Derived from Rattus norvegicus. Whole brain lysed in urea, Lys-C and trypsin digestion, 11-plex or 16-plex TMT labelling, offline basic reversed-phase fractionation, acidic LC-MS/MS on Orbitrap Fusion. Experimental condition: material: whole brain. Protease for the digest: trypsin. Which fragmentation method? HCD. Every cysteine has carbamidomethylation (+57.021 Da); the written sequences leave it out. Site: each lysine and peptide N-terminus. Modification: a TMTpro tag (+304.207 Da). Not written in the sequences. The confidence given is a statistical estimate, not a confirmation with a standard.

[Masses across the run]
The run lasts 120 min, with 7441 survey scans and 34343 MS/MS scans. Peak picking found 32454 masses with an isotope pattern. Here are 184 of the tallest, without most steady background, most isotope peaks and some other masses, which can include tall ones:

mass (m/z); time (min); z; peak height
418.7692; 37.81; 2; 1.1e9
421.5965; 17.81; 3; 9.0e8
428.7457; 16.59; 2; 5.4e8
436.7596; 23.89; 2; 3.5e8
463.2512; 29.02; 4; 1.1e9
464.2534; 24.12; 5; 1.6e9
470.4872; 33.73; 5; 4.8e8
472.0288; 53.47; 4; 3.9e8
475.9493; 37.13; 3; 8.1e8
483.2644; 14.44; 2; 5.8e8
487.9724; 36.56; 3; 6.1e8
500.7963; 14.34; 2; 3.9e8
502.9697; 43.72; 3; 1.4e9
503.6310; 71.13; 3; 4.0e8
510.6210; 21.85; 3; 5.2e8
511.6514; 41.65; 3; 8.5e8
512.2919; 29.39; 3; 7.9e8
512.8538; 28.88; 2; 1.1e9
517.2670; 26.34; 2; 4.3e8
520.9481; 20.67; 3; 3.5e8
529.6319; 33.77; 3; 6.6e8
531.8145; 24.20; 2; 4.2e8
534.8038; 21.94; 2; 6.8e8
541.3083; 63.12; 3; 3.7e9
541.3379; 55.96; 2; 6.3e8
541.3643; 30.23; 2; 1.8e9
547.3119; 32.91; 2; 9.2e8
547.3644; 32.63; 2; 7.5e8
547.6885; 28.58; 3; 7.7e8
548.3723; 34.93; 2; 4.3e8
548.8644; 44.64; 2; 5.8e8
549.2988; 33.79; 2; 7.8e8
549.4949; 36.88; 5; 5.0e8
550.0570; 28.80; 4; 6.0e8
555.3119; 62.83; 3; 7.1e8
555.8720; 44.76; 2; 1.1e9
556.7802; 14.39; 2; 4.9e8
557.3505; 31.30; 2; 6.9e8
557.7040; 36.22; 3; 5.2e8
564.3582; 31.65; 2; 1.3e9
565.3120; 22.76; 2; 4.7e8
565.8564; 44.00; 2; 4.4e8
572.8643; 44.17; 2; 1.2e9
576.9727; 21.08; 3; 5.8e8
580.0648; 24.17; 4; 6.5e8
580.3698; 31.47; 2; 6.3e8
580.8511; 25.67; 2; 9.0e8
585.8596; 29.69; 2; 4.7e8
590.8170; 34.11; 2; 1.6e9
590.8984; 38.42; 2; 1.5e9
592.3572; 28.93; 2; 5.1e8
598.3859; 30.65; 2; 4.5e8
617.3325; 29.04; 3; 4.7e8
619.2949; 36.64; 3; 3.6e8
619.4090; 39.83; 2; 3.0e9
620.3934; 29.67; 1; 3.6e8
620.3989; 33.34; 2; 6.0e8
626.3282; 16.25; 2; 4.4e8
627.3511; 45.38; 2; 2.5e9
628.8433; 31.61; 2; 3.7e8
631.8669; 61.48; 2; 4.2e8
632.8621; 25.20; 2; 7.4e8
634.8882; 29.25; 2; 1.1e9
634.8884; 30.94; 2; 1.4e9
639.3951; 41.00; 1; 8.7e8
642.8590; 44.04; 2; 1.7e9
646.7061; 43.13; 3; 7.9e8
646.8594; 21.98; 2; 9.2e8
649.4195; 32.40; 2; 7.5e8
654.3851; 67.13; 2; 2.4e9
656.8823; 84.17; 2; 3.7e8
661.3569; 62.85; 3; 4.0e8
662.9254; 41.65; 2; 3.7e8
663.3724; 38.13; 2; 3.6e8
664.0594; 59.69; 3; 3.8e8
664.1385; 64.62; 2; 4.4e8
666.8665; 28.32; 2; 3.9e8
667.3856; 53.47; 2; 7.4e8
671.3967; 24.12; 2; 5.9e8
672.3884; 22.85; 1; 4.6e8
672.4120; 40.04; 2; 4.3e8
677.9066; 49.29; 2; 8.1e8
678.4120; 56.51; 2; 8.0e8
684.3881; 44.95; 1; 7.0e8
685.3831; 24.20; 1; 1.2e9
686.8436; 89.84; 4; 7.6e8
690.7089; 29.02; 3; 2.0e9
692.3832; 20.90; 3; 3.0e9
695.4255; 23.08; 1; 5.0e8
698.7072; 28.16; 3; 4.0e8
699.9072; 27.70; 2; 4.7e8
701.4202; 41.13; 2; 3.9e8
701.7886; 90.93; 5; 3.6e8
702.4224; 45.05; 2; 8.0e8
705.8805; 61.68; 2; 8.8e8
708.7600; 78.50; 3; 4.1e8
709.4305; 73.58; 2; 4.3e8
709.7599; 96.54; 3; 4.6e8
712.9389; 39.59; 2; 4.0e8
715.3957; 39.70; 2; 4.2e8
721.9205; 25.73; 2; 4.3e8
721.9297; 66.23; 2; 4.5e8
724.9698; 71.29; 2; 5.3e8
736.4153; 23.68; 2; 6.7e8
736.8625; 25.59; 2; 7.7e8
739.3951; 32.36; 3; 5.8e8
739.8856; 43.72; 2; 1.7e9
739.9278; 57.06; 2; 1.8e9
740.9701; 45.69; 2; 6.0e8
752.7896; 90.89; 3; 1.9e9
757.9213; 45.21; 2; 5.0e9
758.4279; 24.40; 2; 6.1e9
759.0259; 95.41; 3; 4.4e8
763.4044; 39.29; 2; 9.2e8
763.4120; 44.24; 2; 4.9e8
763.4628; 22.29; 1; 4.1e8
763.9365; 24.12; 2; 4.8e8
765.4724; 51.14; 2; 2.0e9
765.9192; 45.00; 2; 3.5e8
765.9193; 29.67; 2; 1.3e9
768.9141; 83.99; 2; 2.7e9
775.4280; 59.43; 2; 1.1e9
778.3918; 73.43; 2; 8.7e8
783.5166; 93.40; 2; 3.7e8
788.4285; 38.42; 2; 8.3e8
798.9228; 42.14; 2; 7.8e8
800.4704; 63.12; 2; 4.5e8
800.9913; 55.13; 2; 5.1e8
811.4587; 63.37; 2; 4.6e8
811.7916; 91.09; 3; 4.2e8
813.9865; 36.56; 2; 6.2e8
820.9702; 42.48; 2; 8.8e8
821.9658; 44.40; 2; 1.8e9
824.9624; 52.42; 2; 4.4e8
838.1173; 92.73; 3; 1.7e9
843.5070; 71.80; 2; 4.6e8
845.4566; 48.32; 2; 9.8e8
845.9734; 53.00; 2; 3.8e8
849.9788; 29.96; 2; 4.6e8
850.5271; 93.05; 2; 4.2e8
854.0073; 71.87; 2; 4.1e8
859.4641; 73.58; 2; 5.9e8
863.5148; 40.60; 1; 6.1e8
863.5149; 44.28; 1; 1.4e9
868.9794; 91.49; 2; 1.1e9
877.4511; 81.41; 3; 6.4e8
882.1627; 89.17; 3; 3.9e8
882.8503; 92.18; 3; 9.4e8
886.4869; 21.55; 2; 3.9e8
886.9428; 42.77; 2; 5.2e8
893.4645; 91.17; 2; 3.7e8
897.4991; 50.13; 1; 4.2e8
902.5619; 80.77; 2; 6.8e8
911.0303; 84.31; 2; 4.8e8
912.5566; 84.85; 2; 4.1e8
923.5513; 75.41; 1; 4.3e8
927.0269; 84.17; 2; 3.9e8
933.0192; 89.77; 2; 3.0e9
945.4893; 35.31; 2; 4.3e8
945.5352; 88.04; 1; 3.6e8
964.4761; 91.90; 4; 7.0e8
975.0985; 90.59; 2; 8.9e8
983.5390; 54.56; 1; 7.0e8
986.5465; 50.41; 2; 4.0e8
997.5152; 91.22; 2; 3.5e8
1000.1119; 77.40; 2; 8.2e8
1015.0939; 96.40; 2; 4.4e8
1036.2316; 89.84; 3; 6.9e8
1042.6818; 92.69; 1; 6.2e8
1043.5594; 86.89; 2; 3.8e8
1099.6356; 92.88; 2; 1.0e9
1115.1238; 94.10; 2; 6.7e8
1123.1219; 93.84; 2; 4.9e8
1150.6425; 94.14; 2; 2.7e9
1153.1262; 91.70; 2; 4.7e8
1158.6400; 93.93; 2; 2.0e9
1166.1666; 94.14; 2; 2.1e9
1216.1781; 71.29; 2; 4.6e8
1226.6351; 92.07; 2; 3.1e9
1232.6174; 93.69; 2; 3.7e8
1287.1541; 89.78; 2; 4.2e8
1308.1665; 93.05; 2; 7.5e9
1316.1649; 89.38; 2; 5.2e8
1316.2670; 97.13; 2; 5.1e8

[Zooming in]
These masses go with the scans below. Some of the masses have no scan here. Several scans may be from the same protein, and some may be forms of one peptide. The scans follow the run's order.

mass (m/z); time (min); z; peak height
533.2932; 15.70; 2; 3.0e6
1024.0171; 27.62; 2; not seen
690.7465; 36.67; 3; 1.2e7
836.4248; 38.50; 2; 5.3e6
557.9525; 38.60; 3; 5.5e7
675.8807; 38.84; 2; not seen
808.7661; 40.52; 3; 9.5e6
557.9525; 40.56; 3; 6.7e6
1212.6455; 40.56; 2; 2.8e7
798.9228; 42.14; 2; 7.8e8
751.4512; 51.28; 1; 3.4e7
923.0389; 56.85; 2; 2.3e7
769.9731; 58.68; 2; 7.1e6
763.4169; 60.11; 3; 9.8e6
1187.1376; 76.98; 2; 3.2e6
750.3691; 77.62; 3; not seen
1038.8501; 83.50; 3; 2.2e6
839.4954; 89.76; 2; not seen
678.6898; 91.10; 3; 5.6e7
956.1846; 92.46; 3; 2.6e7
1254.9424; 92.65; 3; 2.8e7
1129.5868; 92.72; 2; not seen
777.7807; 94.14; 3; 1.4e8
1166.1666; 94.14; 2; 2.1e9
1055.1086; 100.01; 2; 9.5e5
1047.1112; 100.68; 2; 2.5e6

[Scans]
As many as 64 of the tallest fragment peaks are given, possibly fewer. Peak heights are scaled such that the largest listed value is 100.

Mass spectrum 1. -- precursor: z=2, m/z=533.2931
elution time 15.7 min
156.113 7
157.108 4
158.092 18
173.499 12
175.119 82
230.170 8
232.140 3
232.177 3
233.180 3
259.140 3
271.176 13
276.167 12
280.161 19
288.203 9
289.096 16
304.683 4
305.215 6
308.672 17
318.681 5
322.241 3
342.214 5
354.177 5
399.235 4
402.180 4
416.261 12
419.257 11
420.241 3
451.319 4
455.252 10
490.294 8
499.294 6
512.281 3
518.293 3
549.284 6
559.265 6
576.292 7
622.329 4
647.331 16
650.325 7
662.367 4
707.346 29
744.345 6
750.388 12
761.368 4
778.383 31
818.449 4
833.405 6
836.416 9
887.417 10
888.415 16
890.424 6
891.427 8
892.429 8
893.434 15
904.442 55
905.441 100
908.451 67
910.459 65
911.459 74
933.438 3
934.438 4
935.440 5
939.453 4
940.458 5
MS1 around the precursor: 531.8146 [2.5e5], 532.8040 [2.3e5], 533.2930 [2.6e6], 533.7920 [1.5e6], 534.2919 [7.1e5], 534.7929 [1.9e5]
Ranking:
* NACGALR 0.99
Interpreted peaks:
ion	m/z
y1-H2O	157.108
y1-NH3	158.092
y1	175.119
y2-NH3	271.176
y2	288.203
internal ACG	289.096
intact tag	305.215
y3-NH3	342.214
y4-NH3	399.235
internal CGAL	402.180
y4	416.261
b1	419.257
b2	490.294
y5-NH3	559.265
y5	576.292
a3	622.329
y6	647.331
b3	650.325
b4	707.346
a5	750.388
b5	778.383

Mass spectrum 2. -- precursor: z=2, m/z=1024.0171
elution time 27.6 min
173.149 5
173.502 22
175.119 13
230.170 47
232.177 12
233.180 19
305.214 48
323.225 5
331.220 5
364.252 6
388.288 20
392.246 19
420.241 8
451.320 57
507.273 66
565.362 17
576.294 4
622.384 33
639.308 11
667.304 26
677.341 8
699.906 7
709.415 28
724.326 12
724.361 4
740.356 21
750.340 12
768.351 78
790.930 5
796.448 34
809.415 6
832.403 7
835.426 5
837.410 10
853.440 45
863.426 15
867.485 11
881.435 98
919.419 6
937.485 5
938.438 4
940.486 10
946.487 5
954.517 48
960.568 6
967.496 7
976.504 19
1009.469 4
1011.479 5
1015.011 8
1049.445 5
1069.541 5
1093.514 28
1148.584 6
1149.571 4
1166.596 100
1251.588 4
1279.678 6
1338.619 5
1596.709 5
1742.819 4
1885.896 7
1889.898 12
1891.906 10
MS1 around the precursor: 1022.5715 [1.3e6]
Ranking:
* SDCTLPDSASSGNK 0.99
Interpreted peaks:
ion	m/z
intact tag	305.214
a1	364.252
b1	392.246
y1	451.320
b2	507.273
y2	565.362
y3	622.384
a3	639.308
b3	667.304
y4	709.415
a4	740.356
b4-H2O	750.340
b4	768.351
y5	796.448
a5	853.440
b5-H2O	863.426
y6	867.485
b5	881.435
y7-NH3	937.485
y7	954.517
parent-H2O^2	1015.011
y8	1069.541
b7	1093.514
y9-H2O	1148.584
y9-NH3	1149.571
y9	1166.596
b9	1251.588
y10	1279.678
b10	1338.619
b13	1596.709

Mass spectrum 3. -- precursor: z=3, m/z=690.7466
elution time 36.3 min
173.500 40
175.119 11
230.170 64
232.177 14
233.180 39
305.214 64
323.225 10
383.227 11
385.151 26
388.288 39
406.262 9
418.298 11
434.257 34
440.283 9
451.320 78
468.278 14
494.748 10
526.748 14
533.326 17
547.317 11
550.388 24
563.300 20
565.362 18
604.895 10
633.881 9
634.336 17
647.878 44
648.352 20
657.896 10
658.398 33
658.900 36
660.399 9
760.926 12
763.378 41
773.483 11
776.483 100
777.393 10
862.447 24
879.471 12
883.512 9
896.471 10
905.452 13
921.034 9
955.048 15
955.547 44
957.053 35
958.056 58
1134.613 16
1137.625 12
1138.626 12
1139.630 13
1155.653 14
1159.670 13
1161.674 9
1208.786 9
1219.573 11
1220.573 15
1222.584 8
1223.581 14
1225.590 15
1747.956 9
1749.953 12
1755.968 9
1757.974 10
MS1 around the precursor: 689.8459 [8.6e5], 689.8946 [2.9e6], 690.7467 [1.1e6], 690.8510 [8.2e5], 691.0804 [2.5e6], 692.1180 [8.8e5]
Ranking:
* EEAEVKPEVK 0.99
Interpreted peaks:
ion	m/z
intact tag	305.214
a1	406.262
b1	434.257
y1	451.320
y2	550.388
b2	563.300
y5^2	604.895
b3	634.336
b6^2	647.878
b8^2	760.926
b4	763.378
y4	776.483
b5	862.447
y5	1208.786

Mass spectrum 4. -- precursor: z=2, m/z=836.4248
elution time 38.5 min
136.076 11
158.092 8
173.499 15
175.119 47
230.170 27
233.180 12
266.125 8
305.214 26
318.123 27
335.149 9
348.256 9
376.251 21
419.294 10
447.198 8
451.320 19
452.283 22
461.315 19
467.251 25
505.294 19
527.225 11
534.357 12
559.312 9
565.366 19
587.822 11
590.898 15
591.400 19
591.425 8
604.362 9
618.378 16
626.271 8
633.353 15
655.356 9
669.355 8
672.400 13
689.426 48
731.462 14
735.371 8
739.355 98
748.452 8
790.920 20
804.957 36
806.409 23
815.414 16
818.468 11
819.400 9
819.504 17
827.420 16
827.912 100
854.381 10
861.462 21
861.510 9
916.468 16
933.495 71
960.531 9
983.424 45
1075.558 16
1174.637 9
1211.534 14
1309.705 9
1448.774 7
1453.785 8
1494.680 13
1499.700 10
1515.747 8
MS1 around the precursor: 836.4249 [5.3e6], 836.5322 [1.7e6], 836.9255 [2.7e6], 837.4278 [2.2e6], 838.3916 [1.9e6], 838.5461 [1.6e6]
Ranking:
* RLDEDLAGYCR 0.99
Interpreted peaks:
ion	m/z
Y immonium	136.076
y1-NH3	158.092
y1	175.119
intact tag	305.214
y2-NH3	318.123
y2	335.149
b1	461.315
b5^2	467.251
b7^2	559.312
b8^2	587.822
y5	626.271
b9^2	669.355
b3-NH3	672.400
b3	689.426
y6	739.355
b4	818.468
parent-H2O^2	827.420
parent-NH3^2	827.912
y7	854.381
b5-NH3	916.468
b5	933.495
y8	983.424
b8	1174.637
y10	1211.534
Probable second peptide in the scan: AQELDVDM[Oxidation]K (2+, m/z 836.96): y1 451.320, b3 633.353, b5 861.462, b6 960.531, b7 1075.558

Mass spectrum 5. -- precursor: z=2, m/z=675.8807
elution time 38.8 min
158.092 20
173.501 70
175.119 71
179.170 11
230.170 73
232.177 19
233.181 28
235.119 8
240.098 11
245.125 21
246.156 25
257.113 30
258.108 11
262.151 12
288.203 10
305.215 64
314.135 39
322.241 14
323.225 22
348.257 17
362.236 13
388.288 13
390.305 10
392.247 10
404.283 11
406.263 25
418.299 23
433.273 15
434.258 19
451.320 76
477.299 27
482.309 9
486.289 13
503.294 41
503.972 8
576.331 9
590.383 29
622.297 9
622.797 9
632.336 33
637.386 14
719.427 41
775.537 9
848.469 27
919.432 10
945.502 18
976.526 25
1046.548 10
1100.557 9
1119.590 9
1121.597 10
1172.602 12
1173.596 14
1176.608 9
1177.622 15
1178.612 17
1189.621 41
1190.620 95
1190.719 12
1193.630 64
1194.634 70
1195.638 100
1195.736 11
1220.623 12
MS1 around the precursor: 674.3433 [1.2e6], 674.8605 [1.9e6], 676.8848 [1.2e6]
Ranking:
* TALEEQLSR 0.99
Interpreted peaks:
ion	m/z
y1-NH3	158.092
y1	175.119
y2-NH3	245.125
y2	262.151
intact tag	305.215
b1	406.263
b2	477.299
y4	503.294
b3	590.383
y5	632.336
b4	719.427
b5	848.469
y8	945.502
b6	976.526

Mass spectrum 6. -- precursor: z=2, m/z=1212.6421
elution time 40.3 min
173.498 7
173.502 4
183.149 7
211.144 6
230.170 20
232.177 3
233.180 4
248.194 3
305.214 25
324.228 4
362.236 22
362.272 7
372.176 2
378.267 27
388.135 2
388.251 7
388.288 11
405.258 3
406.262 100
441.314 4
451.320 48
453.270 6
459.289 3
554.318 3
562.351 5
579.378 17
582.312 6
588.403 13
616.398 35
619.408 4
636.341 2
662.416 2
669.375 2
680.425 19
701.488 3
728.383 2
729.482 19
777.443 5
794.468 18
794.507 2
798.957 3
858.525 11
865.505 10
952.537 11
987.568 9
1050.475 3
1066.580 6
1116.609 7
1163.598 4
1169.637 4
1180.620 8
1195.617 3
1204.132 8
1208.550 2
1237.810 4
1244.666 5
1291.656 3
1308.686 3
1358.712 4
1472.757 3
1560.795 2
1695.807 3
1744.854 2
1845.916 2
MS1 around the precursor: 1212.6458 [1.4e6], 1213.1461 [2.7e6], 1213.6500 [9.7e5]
Ranking:
* TPIIEEEQNNSANTQK 0.99
Interpreted peaks:
ion	m/z
internal PI-CO	183.149
internal PI	211.144
intact tag	305.214
internal PII	324.228
internal IEE	372.176
a1	378.267
internal EEE	388.135
b1	406.262
y1	451.320
internal PIIE	453.270
y2-NH3	562.351
y2	579.378
internal PIIEE	582.312
a3	588.403
b3	616.398
y3-H2O	662.416
y3	680.425
a4	701.488
b4	729.482
y4-NH3	777.443
y4	794.468
b5	858.525
y5	865.505
y6	952.537
b6	987.568
y7	1066.580
b7	1116.609
y8-NH3	1163.598
y8	1180.620
parent-NH3^2	1204.132
b8	1244.666
y9-NH3	1291.656
y9	1308.686
b9	1358.712
b10	1472.757
y12	1695.807
b13	1744.854
b14	1845.916

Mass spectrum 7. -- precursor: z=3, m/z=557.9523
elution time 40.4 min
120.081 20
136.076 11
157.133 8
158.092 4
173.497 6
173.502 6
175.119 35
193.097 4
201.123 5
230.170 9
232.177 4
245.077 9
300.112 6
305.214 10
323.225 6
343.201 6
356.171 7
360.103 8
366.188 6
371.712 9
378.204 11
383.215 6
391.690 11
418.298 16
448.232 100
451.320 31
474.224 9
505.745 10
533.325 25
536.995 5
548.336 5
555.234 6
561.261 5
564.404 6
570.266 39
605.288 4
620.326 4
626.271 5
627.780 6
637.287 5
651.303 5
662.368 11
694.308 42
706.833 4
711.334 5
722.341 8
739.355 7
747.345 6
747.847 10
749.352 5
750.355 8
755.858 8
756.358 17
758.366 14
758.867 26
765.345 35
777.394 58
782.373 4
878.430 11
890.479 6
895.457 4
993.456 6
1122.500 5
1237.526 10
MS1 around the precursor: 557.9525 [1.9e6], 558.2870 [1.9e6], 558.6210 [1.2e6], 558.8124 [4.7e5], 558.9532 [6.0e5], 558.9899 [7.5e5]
Ranking:
* LDEDLAGYCRR 0.99
Interpreted peaks:
ion	m/z
Y immonium	136.076
y1-NH3	158.092
y1	175.119
internal DE	245.077
intact tag	305.214
y5^2	356.171
internal DED	360.103
y6^2	391.690
b1	418.298
y7^2	448.232
y3-NH3	474.224
y8^2	505.745
b2	533.325
y9-H2O^2	561.261
y9^2	570.266
y10^2	627.780
y4-NH3	637.287
b3	662.368
y5-NH3	694.308
y5	711.334
y6-NH3	765.345
b4	777.394
y6	782.373
y7-NH3	878.430
b5	890.479
y7	895.457
y8-NH3	993.456
y9-NH3	1122.500
y10-NH3	1237.526

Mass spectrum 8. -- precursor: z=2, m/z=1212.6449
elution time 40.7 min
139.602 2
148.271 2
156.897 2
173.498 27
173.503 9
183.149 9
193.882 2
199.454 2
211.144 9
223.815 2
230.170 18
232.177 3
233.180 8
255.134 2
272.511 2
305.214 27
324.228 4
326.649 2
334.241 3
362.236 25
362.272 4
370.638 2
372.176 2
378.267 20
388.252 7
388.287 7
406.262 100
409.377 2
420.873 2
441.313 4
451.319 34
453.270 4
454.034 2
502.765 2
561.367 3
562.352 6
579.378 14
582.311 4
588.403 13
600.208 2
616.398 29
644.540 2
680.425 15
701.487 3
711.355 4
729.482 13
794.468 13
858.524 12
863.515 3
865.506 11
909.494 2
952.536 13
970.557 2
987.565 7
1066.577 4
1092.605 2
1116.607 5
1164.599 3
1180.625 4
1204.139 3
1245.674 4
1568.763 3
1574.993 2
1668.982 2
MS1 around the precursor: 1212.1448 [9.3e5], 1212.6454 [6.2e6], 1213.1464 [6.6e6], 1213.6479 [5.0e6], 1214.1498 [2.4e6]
The same precursor as scan 6 and at about the same time. The peaks in common include that scan's y1, y2, y3, y4, y5, y6, y7 and y8.
Ranking:
* TPIIEEEQNNSANTQK 0.99
Interpreted peaks:
ion	m/z
internal PI-CO	183.149
internal PI	211.144
intact tag	305.214
internal PII	324.228
internal IEE	372.176
a1	378.267
b1	406.262
y1	451.319
internal PIIE	453.270
y2-H2O	561.367
y2-NH3	562.352
y2	579.378
internal PIIEE	582.311
a3	588.403
b3	616.398
y3	680.425
a4	701.487
internal PIIEEE	711.355
b4	729.482
y4	794.468
b5	858.524
y5	865.506
y6	952.536
b6	987.565
y7	1066.577
b7	1116.607
y8	1180.625
parent-NH3^2	1204.139

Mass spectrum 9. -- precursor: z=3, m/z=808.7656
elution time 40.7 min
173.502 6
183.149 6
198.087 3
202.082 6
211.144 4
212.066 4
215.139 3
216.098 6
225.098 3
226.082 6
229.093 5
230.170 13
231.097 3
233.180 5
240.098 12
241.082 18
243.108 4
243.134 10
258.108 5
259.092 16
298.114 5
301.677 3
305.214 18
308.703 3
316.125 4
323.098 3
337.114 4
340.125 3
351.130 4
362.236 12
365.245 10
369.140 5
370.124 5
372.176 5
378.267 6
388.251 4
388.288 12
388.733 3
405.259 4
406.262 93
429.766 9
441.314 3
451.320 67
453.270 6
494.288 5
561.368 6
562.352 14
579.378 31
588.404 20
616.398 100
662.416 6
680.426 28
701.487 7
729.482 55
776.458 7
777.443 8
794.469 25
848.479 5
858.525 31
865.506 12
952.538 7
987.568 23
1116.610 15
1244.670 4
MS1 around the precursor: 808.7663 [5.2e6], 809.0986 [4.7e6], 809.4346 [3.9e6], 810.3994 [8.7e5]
The same neutral mass as scan 8, in a different charge state and at about the same time. The peaks in common include scan 8's b6, b7, y1, y2, y3, y4, y5 and y6.
Ranking:
* TPIIEEEQNNSANTQK 0.99
Interpreted peaks:
ion	m/z
internal PI-CO	183.149
internal NT-H2O	198.087
internal NS	202.082
internal PI	211.144
internal IE-CO	215.139
internal NT	216.098
internal NN	229.093
internal EE-CO	231.097
internal EQ-H2O	240.098
internal EE-H2O	241.082
internal QN	243.108
internal IE	243.134
internal EQ	258.108
internal EE	259.092
internal NNS-H2O	298.114
intact tag	305.214
internal NNS	316.125
internal IEE	372.176
a1	378.267
y4-H2O^2	388.733
b1	406.262
y1	451.320
internal PIIE	453.270
y2-H2O	561.368
y2-NH3	562.352
y2	579.378
a3	588.404
b3	616.398
y3-H2O	662.416
y3	680.426
a4	701.487
b4	729.482
y4-H2O	776.458
y4-NH3	777.443
y4	794.469
y5-NH3	848.479
b5	858.525
y5	865.506
y6	952.538
b6	987.568
b7	1116.610
b8	1244.670

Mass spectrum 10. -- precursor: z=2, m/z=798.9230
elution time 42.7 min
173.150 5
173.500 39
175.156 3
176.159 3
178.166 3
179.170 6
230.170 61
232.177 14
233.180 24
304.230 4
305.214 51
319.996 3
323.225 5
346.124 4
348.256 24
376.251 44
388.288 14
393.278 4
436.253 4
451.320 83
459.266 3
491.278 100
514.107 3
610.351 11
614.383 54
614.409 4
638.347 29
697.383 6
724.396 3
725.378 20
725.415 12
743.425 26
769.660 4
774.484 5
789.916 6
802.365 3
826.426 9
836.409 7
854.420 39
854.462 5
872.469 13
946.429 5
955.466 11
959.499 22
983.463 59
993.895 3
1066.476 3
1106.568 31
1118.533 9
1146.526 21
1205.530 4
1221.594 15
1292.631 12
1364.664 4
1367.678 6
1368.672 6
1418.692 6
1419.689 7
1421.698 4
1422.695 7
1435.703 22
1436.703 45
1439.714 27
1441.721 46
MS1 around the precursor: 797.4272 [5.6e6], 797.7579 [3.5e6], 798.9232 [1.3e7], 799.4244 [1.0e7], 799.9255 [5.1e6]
Ranking:
* ADFSEEYK 0.99
Interpreted peaks:
ion	m/z
intact tag	305.214
internal SEE	346.124
a1	348.256
b1	376.251
y1	451.320
b2	491.278
a3	610.351
y2	614.383
b3	638.347
a4	697.383
b4	725.378
y3-H2O	725.415
y3	743.425
parent-H2O^2	789.916
a5	826.426
b5-H2O	836.409
b5	854.420
y4-H2O	854.462
y4	872.469
a6	955.466
y5	959.499
b6	983.463
y6	1106.568
a7	1118.533
b7	1146.526
y7	1221.594

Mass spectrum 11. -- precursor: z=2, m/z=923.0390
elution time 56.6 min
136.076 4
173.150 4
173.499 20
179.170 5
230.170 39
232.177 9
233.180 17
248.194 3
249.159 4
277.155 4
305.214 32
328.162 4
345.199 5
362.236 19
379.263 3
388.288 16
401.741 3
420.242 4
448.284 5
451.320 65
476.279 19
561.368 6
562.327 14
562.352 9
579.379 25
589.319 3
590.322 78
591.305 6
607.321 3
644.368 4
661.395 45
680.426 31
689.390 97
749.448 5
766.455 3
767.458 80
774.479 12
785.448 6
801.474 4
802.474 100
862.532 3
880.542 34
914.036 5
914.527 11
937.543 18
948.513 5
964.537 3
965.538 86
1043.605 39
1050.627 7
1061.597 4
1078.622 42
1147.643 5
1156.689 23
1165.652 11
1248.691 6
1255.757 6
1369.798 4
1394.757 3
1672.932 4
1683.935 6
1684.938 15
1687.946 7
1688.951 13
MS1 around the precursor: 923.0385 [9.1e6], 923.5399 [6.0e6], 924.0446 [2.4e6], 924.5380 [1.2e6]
Ranking:
* GNNVLYISTQK 0.99
Interpreted peaks:
ion	m/z
Y immonium	136.076
internal LY-CO	249.159
internal LY	277.155
intact tag	305.214
internal NNV	328.162
b1	362.236
a2	448.284
y1	451.320
b2	476.279
y2-H2O	561.368
a3	562.327
y2-NH3	562.352
y2	579.379
b3	590.322
a4	661.395
y3	680.426
b4	689.390
y4-H2O	749.448
y4	767.458
a5	774.479
b5-NH3	785.448
b5	802.474
y5-H2O	862.532
y5	880.542
parent-H2O^2	914.036
parent-NH3^2	914.527
a6	937.543
b6-NH3	948.513
b6	965.538
y6	1043.605
a7	1050.627
b7-NH3	1061.597
b7	1078.622
b8-H2O	1147.643
y7	1156.689
b8	1165.652
b9-H2O	1248.691
y8	1255.757
y9	1369.798
b10	1394.757

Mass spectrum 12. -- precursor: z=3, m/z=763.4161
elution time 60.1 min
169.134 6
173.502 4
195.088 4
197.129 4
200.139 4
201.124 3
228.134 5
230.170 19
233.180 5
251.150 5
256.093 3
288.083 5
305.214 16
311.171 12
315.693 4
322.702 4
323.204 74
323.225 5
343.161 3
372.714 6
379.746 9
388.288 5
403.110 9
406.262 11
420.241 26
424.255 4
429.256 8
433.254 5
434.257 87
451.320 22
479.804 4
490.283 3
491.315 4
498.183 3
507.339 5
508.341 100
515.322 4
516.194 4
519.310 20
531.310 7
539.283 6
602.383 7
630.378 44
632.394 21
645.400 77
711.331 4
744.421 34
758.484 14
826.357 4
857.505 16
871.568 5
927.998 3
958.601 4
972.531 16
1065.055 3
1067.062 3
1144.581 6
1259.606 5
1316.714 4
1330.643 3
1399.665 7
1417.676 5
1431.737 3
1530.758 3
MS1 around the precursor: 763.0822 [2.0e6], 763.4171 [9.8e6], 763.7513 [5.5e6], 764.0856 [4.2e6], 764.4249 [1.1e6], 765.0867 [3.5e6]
Ranking:
* EPVNLDGDDASLIHGK 0.99
Interpreted peaks:
ion	m/z
internal PV-CO	169.134
internal HG	195.088
internal PV	197.129
internal NL-CO	200.139
internal SL	201.124
internal NL	228.134
internal IH	251.150
internal DGD	288.083
intact tag	305.214
internal PVN	311.171
y3^2	323.204
internal NLD	343.161
y4^2	379.746
internal DGDD	403.110
a1	406.262
internal PVNL	424.255
b1	434.257
y1	451.320
y6^2	479.804
y2-NH3	491.315
y2	508.341
y7^2	515.322
b2	531.310
internal PVNLD	539.283
a3	602.383
b3	630.378
y3	645.400
b4	744.421
y4	758.484
b5	857.505
y5	871.568
y15^2	927.998
y6	958.601
b6	972.531
b8	1144.581
b9	1259.606
y10	1316.714
b10	1330.643
b11-H2O	1399.665
b11	1417.676
y11	1431.737
b12	1530.758

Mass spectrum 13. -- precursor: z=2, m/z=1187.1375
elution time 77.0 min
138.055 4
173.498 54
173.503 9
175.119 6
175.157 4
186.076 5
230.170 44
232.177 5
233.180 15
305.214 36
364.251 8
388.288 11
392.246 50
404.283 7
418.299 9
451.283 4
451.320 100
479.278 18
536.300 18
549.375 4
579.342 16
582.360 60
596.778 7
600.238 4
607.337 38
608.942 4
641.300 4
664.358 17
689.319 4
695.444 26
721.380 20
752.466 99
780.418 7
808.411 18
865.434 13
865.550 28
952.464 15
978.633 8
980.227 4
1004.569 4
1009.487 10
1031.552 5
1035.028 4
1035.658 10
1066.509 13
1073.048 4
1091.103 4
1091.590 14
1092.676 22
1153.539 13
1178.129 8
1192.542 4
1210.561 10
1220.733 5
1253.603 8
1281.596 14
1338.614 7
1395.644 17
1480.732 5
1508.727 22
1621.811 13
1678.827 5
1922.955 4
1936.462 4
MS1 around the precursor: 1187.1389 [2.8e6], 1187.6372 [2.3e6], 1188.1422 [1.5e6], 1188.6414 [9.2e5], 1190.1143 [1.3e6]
Ranking:
* SSGAGGSGSGGSGAGGLIGLMK 0.99
Interpreted peaks:
ion	m/z
intact tag	305.214
a1	364.251
b1	392.246
a2	451.283
y1	451.320
b2	479.278
b3	536.300
a4	579.342
y2	582.360
b4	607.337
b5	664.358
y3	695.444
b6	721.380
y4	752.466
a7	780.418
b7	808.411
b8	865.434
y5	865.550
b9	952.464
y6	978.633
b10	1009.487
y7	1035.658
b11	1066.509
y8	1092.676
b12	1153.539
parent-H2O^2	1178.129
b13-H2O	1192.542
b13	1210.561
y10	1220.733
a14	1253.603
b14	1281.596
b15	1338.614
b16	1395.644
a17	1480.732
b17	1508.727
b18	1621.811
b19	1678.827
b21	1922.955

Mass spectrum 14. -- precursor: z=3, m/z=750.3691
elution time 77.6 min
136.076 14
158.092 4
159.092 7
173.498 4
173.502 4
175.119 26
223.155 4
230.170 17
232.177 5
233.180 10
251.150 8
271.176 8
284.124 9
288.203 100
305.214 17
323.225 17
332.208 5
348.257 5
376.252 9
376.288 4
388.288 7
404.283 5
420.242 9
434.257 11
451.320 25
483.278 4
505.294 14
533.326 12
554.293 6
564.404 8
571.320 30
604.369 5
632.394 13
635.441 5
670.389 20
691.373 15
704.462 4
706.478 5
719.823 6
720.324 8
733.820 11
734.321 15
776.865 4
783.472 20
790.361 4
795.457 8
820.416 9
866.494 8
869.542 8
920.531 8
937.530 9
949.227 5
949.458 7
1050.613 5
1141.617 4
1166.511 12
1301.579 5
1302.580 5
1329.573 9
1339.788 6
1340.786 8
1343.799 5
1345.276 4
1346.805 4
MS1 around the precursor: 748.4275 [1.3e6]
Ranking:
* EAWEECGYHLVPADLR 0.99
Interpreted peaks:
ion	m/z
Y immonium	136.076
y1-NH3	158.092
W immonium	159.092
y1	175.119
internal HL-CO	223.155
internal HL	251.150
y2-NH3	271.176
internal PAD	284.124
y2	288.203
intact tag	305.214
b1	434.257
b2	505.294
y5-NH3	554.293
y5	571.320
y6	670.389
b3	691.373
b9^2	733.820
b9^2 M+1	734.321
y7	783.472
b10^2	790.361
b4	820.416
y8	920.531
b5	949.458
b7	1166.511
a8	1301.579
a8 M+1	1302.580
b8	1329.573

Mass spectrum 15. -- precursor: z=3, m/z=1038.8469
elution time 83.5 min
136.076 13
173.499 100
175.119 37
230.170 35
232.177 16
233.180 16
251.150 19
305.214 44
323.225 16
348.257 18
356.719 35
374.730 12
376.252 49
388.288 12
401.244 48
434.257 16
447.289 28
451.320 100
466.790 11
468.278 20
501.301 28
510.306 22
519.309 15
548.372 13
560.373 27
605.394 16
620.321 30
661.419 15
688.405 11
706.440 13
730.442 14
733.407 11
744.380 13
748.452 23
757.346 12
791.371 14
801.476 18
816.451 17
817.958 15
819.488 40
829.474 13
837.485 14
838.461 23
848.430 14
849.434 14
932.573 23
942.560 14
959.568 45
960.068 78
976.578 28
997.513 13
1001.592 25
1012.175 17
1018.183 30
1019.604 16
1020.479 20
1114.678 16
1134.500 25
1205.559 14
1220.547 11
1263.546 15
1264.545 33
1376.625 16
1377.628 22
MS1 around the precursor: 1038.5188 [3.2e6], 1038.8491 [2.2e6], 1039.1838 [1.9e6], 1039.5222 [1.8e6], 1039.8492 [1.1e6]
Ranking:
* AALTSALSIQNYHLECTETQAWM[Oxidation]R 0.90
Interpreted peaks:
ion	m/z
Y immonium	136.076
y1	175.119
intact tag	305.214
a1	348.257
b1	376.252
b2	447.289
b3	560.373
b4	661.419
b5-H2O	730.442
y6-CH4SO	744.380
b5	748.452
b6-H2O	801.476
b6	819.488
b7	932.573
b8-H2O	1001.592
b8	1019.604
b9-H2O	1114.678
y9-CH4SO	1134.500
y10-CH4SO	1263.546
y11-CH4SO	1376.625
y11-CH4SO M+1	1377.628

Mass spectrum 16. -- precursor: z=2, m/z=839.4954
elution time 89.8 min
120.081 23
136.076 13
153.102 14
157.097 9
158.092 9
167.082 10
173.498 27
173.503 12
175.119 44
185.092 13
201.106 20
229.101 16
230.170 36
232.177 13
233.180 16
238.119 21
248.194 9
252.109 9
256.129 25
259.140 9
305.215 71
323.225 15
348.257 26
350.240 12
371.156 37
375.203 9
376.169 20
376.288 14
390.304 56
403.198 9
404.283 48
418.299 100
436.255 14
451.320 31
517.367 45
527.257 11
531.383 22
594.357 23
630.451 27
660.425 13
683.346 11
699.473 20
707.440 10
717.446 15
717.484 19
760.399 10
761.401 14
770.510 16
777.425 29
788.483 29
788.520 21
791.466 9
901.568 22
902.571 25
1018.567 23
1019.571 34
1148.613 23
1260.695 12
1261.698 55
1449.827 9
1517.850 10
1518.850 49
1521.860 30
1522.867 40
Ranking:
* ILEGAIPGTFVTR 0.99
Interpreted peaks:
ion	m/z
F immonium	120.081
y1-NH3	158.092
y1	175.119
internal PGT-H2O	238.119
internal PGT	256.129
y2-NH3	259.140
intact tag	305.215
a1	390.304
internal PGTF	403.198
b1	418.299
b2	531.383
b3	660.425
b4	717.446
y7-NH3	760.399
y7	777.425
b5	788.483
b6	901.568
y10	1018.567
y12	1260.695

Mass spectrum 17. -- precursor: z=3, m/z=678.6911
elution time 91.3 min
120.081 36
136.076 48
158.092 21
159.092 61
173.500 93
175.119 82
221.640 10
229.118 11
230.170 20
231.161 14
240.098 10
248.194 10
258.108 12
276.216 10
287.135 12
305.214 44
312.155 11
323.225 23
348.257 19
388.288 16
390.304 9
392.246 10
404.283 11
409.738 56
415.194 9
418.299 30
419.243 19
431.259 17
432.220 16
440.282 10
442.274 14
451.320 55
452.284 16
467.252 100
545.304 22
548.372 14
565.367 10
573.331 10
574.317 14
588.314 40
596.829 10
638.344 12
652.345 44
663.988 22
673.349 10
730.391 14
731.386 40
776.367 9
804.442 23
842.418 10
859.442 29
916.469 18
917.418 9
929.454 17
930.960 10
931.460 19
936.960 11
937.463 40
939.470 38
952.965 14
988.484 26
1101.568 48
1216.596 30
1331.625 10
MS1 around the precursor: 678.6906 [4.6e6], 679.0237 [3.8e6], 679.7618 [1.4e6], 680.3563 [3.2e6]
Ranking:
* RELDDLEQWIQER 0.99
Interpreted peaks:
ion	m/z
y1-NH3	158.092
W immonium	159.092
y1	175.119
internal LD	229.118
b1^2	231.161
internal EQ-H2O	240.098
internal EQ	258.108
y2-NH3	287.135
intact tag	305.214
b4^2	409.738
y3-NH3	415.194
y3	432.220
b5^2	467.252
y4	545.304
b2-NH3	573.331
b7^2	588.314
b8^2	652.345
y5	731.386
y6-NH3	842.418
y6	859.442
b5-NH3	916.469
y7	988.484
y8	1101.568
y9	1216.596
y10	1331.625

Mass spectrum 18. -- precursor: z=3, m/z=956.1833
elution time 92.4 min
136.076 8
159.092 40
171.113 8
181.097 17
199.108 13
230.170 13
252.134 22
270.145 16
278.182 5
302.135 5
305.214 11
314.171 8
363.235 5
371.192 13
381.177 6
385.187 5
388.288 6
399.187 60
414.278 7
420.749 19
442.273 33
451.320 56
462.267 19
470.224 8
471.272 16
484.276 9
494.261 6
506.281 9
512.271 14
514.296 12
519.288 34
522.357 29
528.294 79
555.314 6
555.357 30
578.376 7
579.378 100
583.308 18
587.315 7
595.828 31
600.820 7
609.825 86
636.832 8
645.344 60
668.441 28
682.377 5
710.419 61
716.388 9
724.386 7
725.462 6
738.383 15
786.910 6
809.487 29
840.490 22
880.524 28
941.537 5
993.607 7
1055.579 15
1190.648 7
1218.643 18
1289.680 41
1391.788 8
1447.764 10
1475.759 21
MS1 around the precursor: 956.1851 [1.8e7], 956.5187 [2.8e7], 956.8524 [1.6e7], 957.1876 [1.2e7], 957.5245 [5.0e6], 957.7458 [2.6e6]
Ranking:
* HLLGDTNYAWPTAEIAVMGAK 0.99
Interpreted peaks:
ion	m/z
Y immonium	136.076
W immonium	159.092
internal LG	171.113
internal PT-H2O	181.097
internal PT	199.108
internal PTA-H2O	252.134
internal PTA	270.145
b2^2	278.182
internal TAE	302.135
intact tag	305.214
internal AEI	314.171
b4^2	363.235
internal WPT	385.187
internal PTAE	399.187
a1	414.278
b5^2	420.749
b1	442.273
y1	451.320
b6-H2O^2	462.267
b6^2	471.272
internal PTAEI	512.271
b7-H2O^2	519.288
y2	522.357
b7^2	528.294
b2	555.357
y3	579.378
internal PTAEIA	583.308
b8-H2O^2	600.820
b8^2	609.825
b9-NH3^2	636.832
b9^2	645.344
b3	668.441
y4	710.419
b4	725.462
b10^2	738.383
b11^2	786.910
y5	809.487
b5	840.490
y6	880.524
b6	941.537
y7	993.607
b7	1055.579
a8	1190.648
b8	1218.643
b9	1289.680
y11	1391.788
a10	1447.764
b10	1475.759

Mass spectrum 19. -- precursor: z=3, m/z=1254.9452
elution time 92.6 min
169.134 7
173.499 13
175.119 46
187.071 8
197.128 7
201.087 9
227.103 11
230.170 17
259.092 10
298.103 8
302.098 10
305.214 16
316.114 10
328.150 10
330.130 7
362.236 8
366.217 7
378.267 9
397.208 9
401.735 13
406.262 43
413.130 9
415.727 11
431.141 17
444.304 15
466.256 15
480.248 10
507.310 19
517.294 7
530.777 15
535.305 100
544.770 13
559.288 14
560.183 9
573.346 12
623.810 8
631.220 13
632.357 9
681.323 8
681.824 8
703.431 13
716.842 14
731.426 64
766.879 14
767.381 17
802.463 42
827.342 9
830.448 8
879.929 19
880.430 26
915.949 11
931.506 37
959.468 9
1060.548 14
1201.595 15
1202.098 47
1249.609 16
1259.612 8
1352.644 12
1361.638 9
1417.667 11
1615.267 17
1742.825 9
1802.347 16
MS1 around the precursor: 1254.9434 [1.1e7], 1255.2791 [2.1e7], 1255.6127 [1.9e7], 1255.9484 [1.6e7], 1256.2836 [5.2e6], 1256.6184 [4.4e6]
Ranking:
* TEPVAEEGEDAVAMLSAPETLTEEEQEELRR 0.99
Interpreted peaks:
ion	m/z
internal PV-CO	169.134
y1	175.119
internal EG	187.071
internal PV	197.128
internal AE	201.087
internal EP	227.103
internal EE	259.092
internal EEG-H2O	298.103
internal GED	302.098
intact tag	305.214
internal EEG	316.114
internal PET	328.150
internal AEE	330.130
a1	378.267
internal EPVA	397.208
b1	406.262
y6^2	415.727
internal EGED	431.141
y3	444.304
y7^2	480.248
a2	507.310
b2-H2O	517.294
b2	535.305
y8^2	544.770
y4	573.346
b3	632.357
a4	703.431
b4	731.426
y12^2	766.879
y12^2 M+1	767.381
b5	802.463
y6	830.448
y14^2	879.929
y14^2 M+1	880.430
b6	931.506
b7	1060.548
y21^2	1201.595
b10	1361.638

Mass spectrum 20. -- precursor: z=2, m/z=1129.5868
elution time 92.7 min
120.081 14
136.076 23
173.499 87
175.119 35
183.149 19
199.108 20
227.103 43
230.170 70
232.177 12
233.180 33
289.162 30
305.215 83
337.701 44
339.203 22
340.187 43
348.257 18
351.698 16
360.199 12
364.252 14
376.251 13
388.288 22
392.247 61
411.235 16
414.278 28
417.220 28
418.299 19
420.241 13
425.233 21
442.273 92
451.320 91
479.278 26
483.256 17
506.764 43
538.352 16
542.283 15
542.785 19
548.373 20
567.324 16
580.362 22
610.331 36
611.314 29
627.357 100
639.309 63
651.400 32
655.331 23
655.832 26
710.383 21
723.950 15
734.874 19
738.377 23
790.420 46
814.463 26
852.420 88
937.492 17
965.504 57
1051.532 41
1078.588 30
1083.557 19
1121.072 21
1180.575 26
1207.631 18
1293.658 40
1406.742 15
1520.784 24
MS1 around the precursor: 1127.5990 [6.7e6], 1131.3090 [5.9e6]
Ranking:
* SSCVNILENFYPLQGGR 0.90
Interpreted peaks:
ion	m/z
F immonium	120.081
Y immonium	136.076
y1	175.119
y3	289.162
intact tag	305.215
internal PLQ	339.203
a1	364.252
b1	392.247
y4	417.220
b2	479.278
y6-NH3	610.331
a3	611.314
y6	627.357
b3	639.309
a4	710.383
b4	738.377
y7	790.420
b5	852.420
y8	937.492
b6	965.504
y9	1051.532
b7	1078.588
parent-NH3^2	1121.072
y10	1180.575
b8	1207.631
y11	1293.658
y12	1406.742
y13	1520.784

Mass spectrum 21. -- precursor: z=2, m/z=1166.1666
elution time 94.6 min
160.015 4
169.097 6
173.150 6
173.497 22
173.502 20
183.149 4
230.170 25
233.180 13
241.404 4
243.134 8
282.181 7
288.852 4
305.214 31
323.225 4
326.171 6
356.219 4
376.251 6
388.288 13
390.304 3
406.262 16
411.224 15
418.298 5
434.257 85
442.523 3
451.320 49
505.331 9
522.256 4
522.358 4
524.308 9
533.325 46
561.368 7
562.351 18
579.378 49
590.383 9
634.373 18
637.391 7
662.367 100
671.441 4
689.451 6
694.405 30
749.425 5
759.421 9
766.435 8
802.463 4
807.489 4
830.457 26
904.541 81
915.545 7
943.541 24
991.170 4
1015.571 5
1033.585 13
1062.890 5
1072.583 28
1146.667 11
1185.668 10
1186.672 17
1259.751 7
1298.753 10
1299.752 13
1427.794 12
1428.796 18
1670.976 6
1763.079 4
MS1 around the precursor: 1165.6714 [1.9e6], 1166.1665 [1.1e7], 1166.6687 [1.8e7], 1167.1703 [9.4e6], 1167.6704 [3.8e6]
Ranking:
* EVEPALELLEPIDQK 0.99
Interpreted peaks:
ion	m/z
internal PA	169.097
internal LE	243.134
internal PAL	282.181
intact tag	305.214
internal VEP	326.171
internal LEL	356.219
a1	406.262
internal EPAL	411.224
b1	434.257
y1	451.320
a2	505.331
internal PALEL	524.308
b2	533.325
y2-H2O	561.368
y2-NH3	562.351
y2	579.378
a3	634.373
internal PALELL	637.391
b3	662.367
y3	694.405
b4	759.421
a5	802.463
y4	807.489
b5	830.457
y5	904.541
a6	915.545
b6	943.541
y6-H2O	1015.571
y6	1033.585
b7	1072.583
y7	1146.667
b8	1185.668
y8	1259.751
b9	1298.753
b9 M+1	1299.752
b10	1427.794
b10 M+1	1428.796

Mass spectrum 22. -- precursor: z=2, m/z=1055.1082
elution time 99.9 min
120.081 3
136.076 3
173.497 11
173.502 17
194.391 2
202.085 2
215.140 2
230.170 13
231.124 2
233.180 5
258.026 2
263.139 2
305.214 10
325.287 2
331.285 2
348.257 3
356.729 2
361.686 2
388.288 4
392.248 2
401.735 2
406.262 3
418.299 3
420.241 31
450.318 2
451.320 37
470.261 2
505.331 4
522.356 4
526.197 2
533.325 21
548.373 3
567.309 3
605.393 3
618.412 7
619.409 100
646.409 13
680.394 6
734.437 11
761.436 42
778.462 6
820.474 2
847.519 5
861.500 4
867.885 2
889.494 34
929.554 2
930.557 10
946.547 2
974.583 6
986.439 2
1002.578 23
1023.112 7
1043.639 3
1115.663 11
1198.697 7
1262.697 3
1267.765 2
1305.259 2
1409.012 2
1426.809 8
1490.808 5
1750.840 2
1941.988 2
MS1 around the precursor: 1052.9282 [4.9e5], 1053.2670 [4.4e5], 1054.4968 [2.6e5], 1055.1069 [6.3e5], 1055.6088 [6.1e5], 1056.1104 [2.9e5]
Ranking:
* DLLDQILM[Oxidation]LDPAK 0.99
Interpreted peaks:
ion	m/z
intact tag	305.214
a1	392.248
b1	420.241
y1	451.320
internal LLDQ	470.261
a2	505.331
y2	522.356
b2	533.325
a3	618.412
y3	619.409
b3	646.409
y4	734.437
b4	761.436
y5	847.519
a5	861.500
b5	889.494
y6-CH4SO	930.557
a6	974.583
b6	1002.578
parent-CH4SO^2	1023.112
y7-CH4SO	1043.639
b7	1115.663
b8-CH4SO	1198.697
b8	1262.697
b10-CH4SO	1426.809
b10	1490.808

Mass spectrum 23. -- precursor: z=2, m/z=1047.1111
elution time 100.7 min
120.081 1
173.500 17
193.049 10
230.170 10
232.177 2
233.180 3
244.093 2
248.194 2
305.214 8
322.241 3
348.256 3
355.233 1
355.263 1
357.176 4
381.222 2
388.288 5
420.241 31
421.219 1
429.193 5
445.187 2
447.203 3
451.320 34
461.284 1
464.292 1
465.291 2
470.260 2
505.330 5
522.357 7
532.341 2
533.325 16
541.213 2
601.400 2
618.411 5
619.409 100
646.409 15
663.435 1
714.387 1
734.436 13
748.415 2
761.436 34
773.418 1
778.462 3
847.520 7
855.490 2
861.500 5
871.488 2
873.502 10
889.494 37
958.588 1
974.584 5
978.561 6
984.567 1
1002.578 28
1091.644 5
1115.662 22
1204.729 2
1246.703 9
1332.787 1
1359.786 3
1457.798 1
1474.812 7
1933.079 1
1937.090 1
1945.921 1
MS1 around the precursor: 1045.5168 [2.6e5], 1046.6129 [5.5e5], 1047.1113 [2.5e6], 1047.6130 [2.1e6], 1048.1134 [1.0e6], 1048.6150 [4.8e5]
Against scan 22, the neutral mass is about 15.99 Da lighter. Shared peaks include that scan's b5, b6, b7, y1, y2, y3, y4 and y5. Shifted by that mass: that scan's b8 to 1246.703, b10 to 1474.812.
Ranking:
* DLLDQILMLDPAK 0.99
Interpreted peaks:
ion	m/z
internal DQ	244.093
intact tag	305.214
internal QIL	355.233
internal LDQ	357.176
b1	420.241
y1	451.320
internal LLDQ	470.260
a2	505.330
y2	522.357
b2	533.325
y3-H2O	601.400
a3	618.411
y3	619.409
b3	646.409
y4	734.436
b4	761.436
y5	847.520
a5	861.500
b5-H2O	871.488
b5	889.494
a6	974.584
y6	978.561
b6-H2O	984.567
b6	1002.578
y7	1091.644
b7	1115.662
y8	1204.729
b8	1246.703
y9	1332.787
b9	1359.786
b10-NH3	1457.798
b10	1474.812

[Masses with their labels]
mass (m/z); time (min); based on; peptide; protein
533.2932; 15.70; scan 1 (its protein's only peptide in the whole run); NACGALR; Pkp4 (rests on one peptide)
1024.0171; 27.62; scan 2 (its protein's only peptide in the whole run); SDCTLPDSASSGNK; Tcf25 (rests on one peptide)
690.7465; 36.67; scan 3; EEAEVKPEVK; Eif3j
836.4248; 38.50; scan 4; RLDEDLAGYCR; Cnp
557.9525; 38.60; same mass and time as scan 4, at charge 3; RLDEDLAGYCR; Cnp
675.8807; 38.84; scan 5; TALEEQLSR; Myo18a
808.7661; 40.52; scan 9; TPIIEEEQNNSANTQK; Oxr1
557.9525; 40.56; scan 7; LDEDLAGYCRR; Cnp
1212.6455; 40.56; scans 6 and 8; TPIIEEEQNNSANTQK; Oxr1
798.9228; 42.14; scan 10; ADFSEEYK; Cnp
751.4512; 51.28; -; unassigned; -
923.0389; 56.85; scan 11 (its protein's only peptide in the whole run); GNNVLYISTQK; Lsm6 (rests on one peptide)
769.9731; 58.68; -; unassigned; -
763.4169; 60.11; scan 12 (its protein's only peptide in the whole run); EPVNLDGDDASLIHGK; Slc6a15 (rests on one peptide)
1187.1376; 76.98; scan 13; SSGAGGSGSGGSGAGGLIGLMK; Cbl
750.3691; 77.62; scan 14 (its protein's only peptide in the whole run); EAWEECGYHLVPADLR; Nudt14 (rests on one peptide)
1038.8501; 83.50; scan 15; AALTSALSIQNYHLECTETQAWM[Oxidation]R; Sptbn2
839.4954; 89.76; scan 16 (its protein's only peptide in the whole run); ILEGAIPGTFVTR; Cdh15 (rests on one peptide)
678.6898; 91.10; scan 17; RELDDLEQWIQER; Sptbn2
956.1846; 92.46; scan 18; HLLGDTNYAWPTAEIAVMGAK; Pccb
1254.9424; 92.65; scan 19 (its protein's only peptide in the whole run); TEPVAEEGEDAVAMLSAPETLTEEEQEELRR; Tpd52 (rests on one peptide)
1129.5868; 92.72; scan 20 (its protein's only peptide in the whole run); SSCVNILENFYPLQGGR; Abcb9 (rests on one peptide)
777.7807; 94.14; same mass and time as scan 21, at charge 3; EVEPALELLEPIDQK; Gdi1
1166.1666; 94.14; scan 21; EVEPALELLEPIDQK; Gdi1
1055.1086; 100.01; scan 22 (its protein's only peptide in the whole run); DLLDQILM[Oxidation]LDPAK; Prp4k (rests on one peptide)
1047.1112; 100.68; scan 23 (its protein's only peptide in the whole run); DLLDQILMLDPAK; Prp4k (rests on one peptide)

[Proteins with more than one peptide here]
- Scans 4, 7 and 10: 3 peptides of 2',3'-cyclic-nucleotide 3'-phosphodiesterase (Cnp, P13233). These scans cover residues 94-113 of its 420 residues.
- Scans 15 and 17: 2 peptides of Spectrin beta chain, non-erythrocytic 2 (Sptbn2, Q9QWN8). These scans cover residues 952-975 and 1701-1713 of its 2388 residues.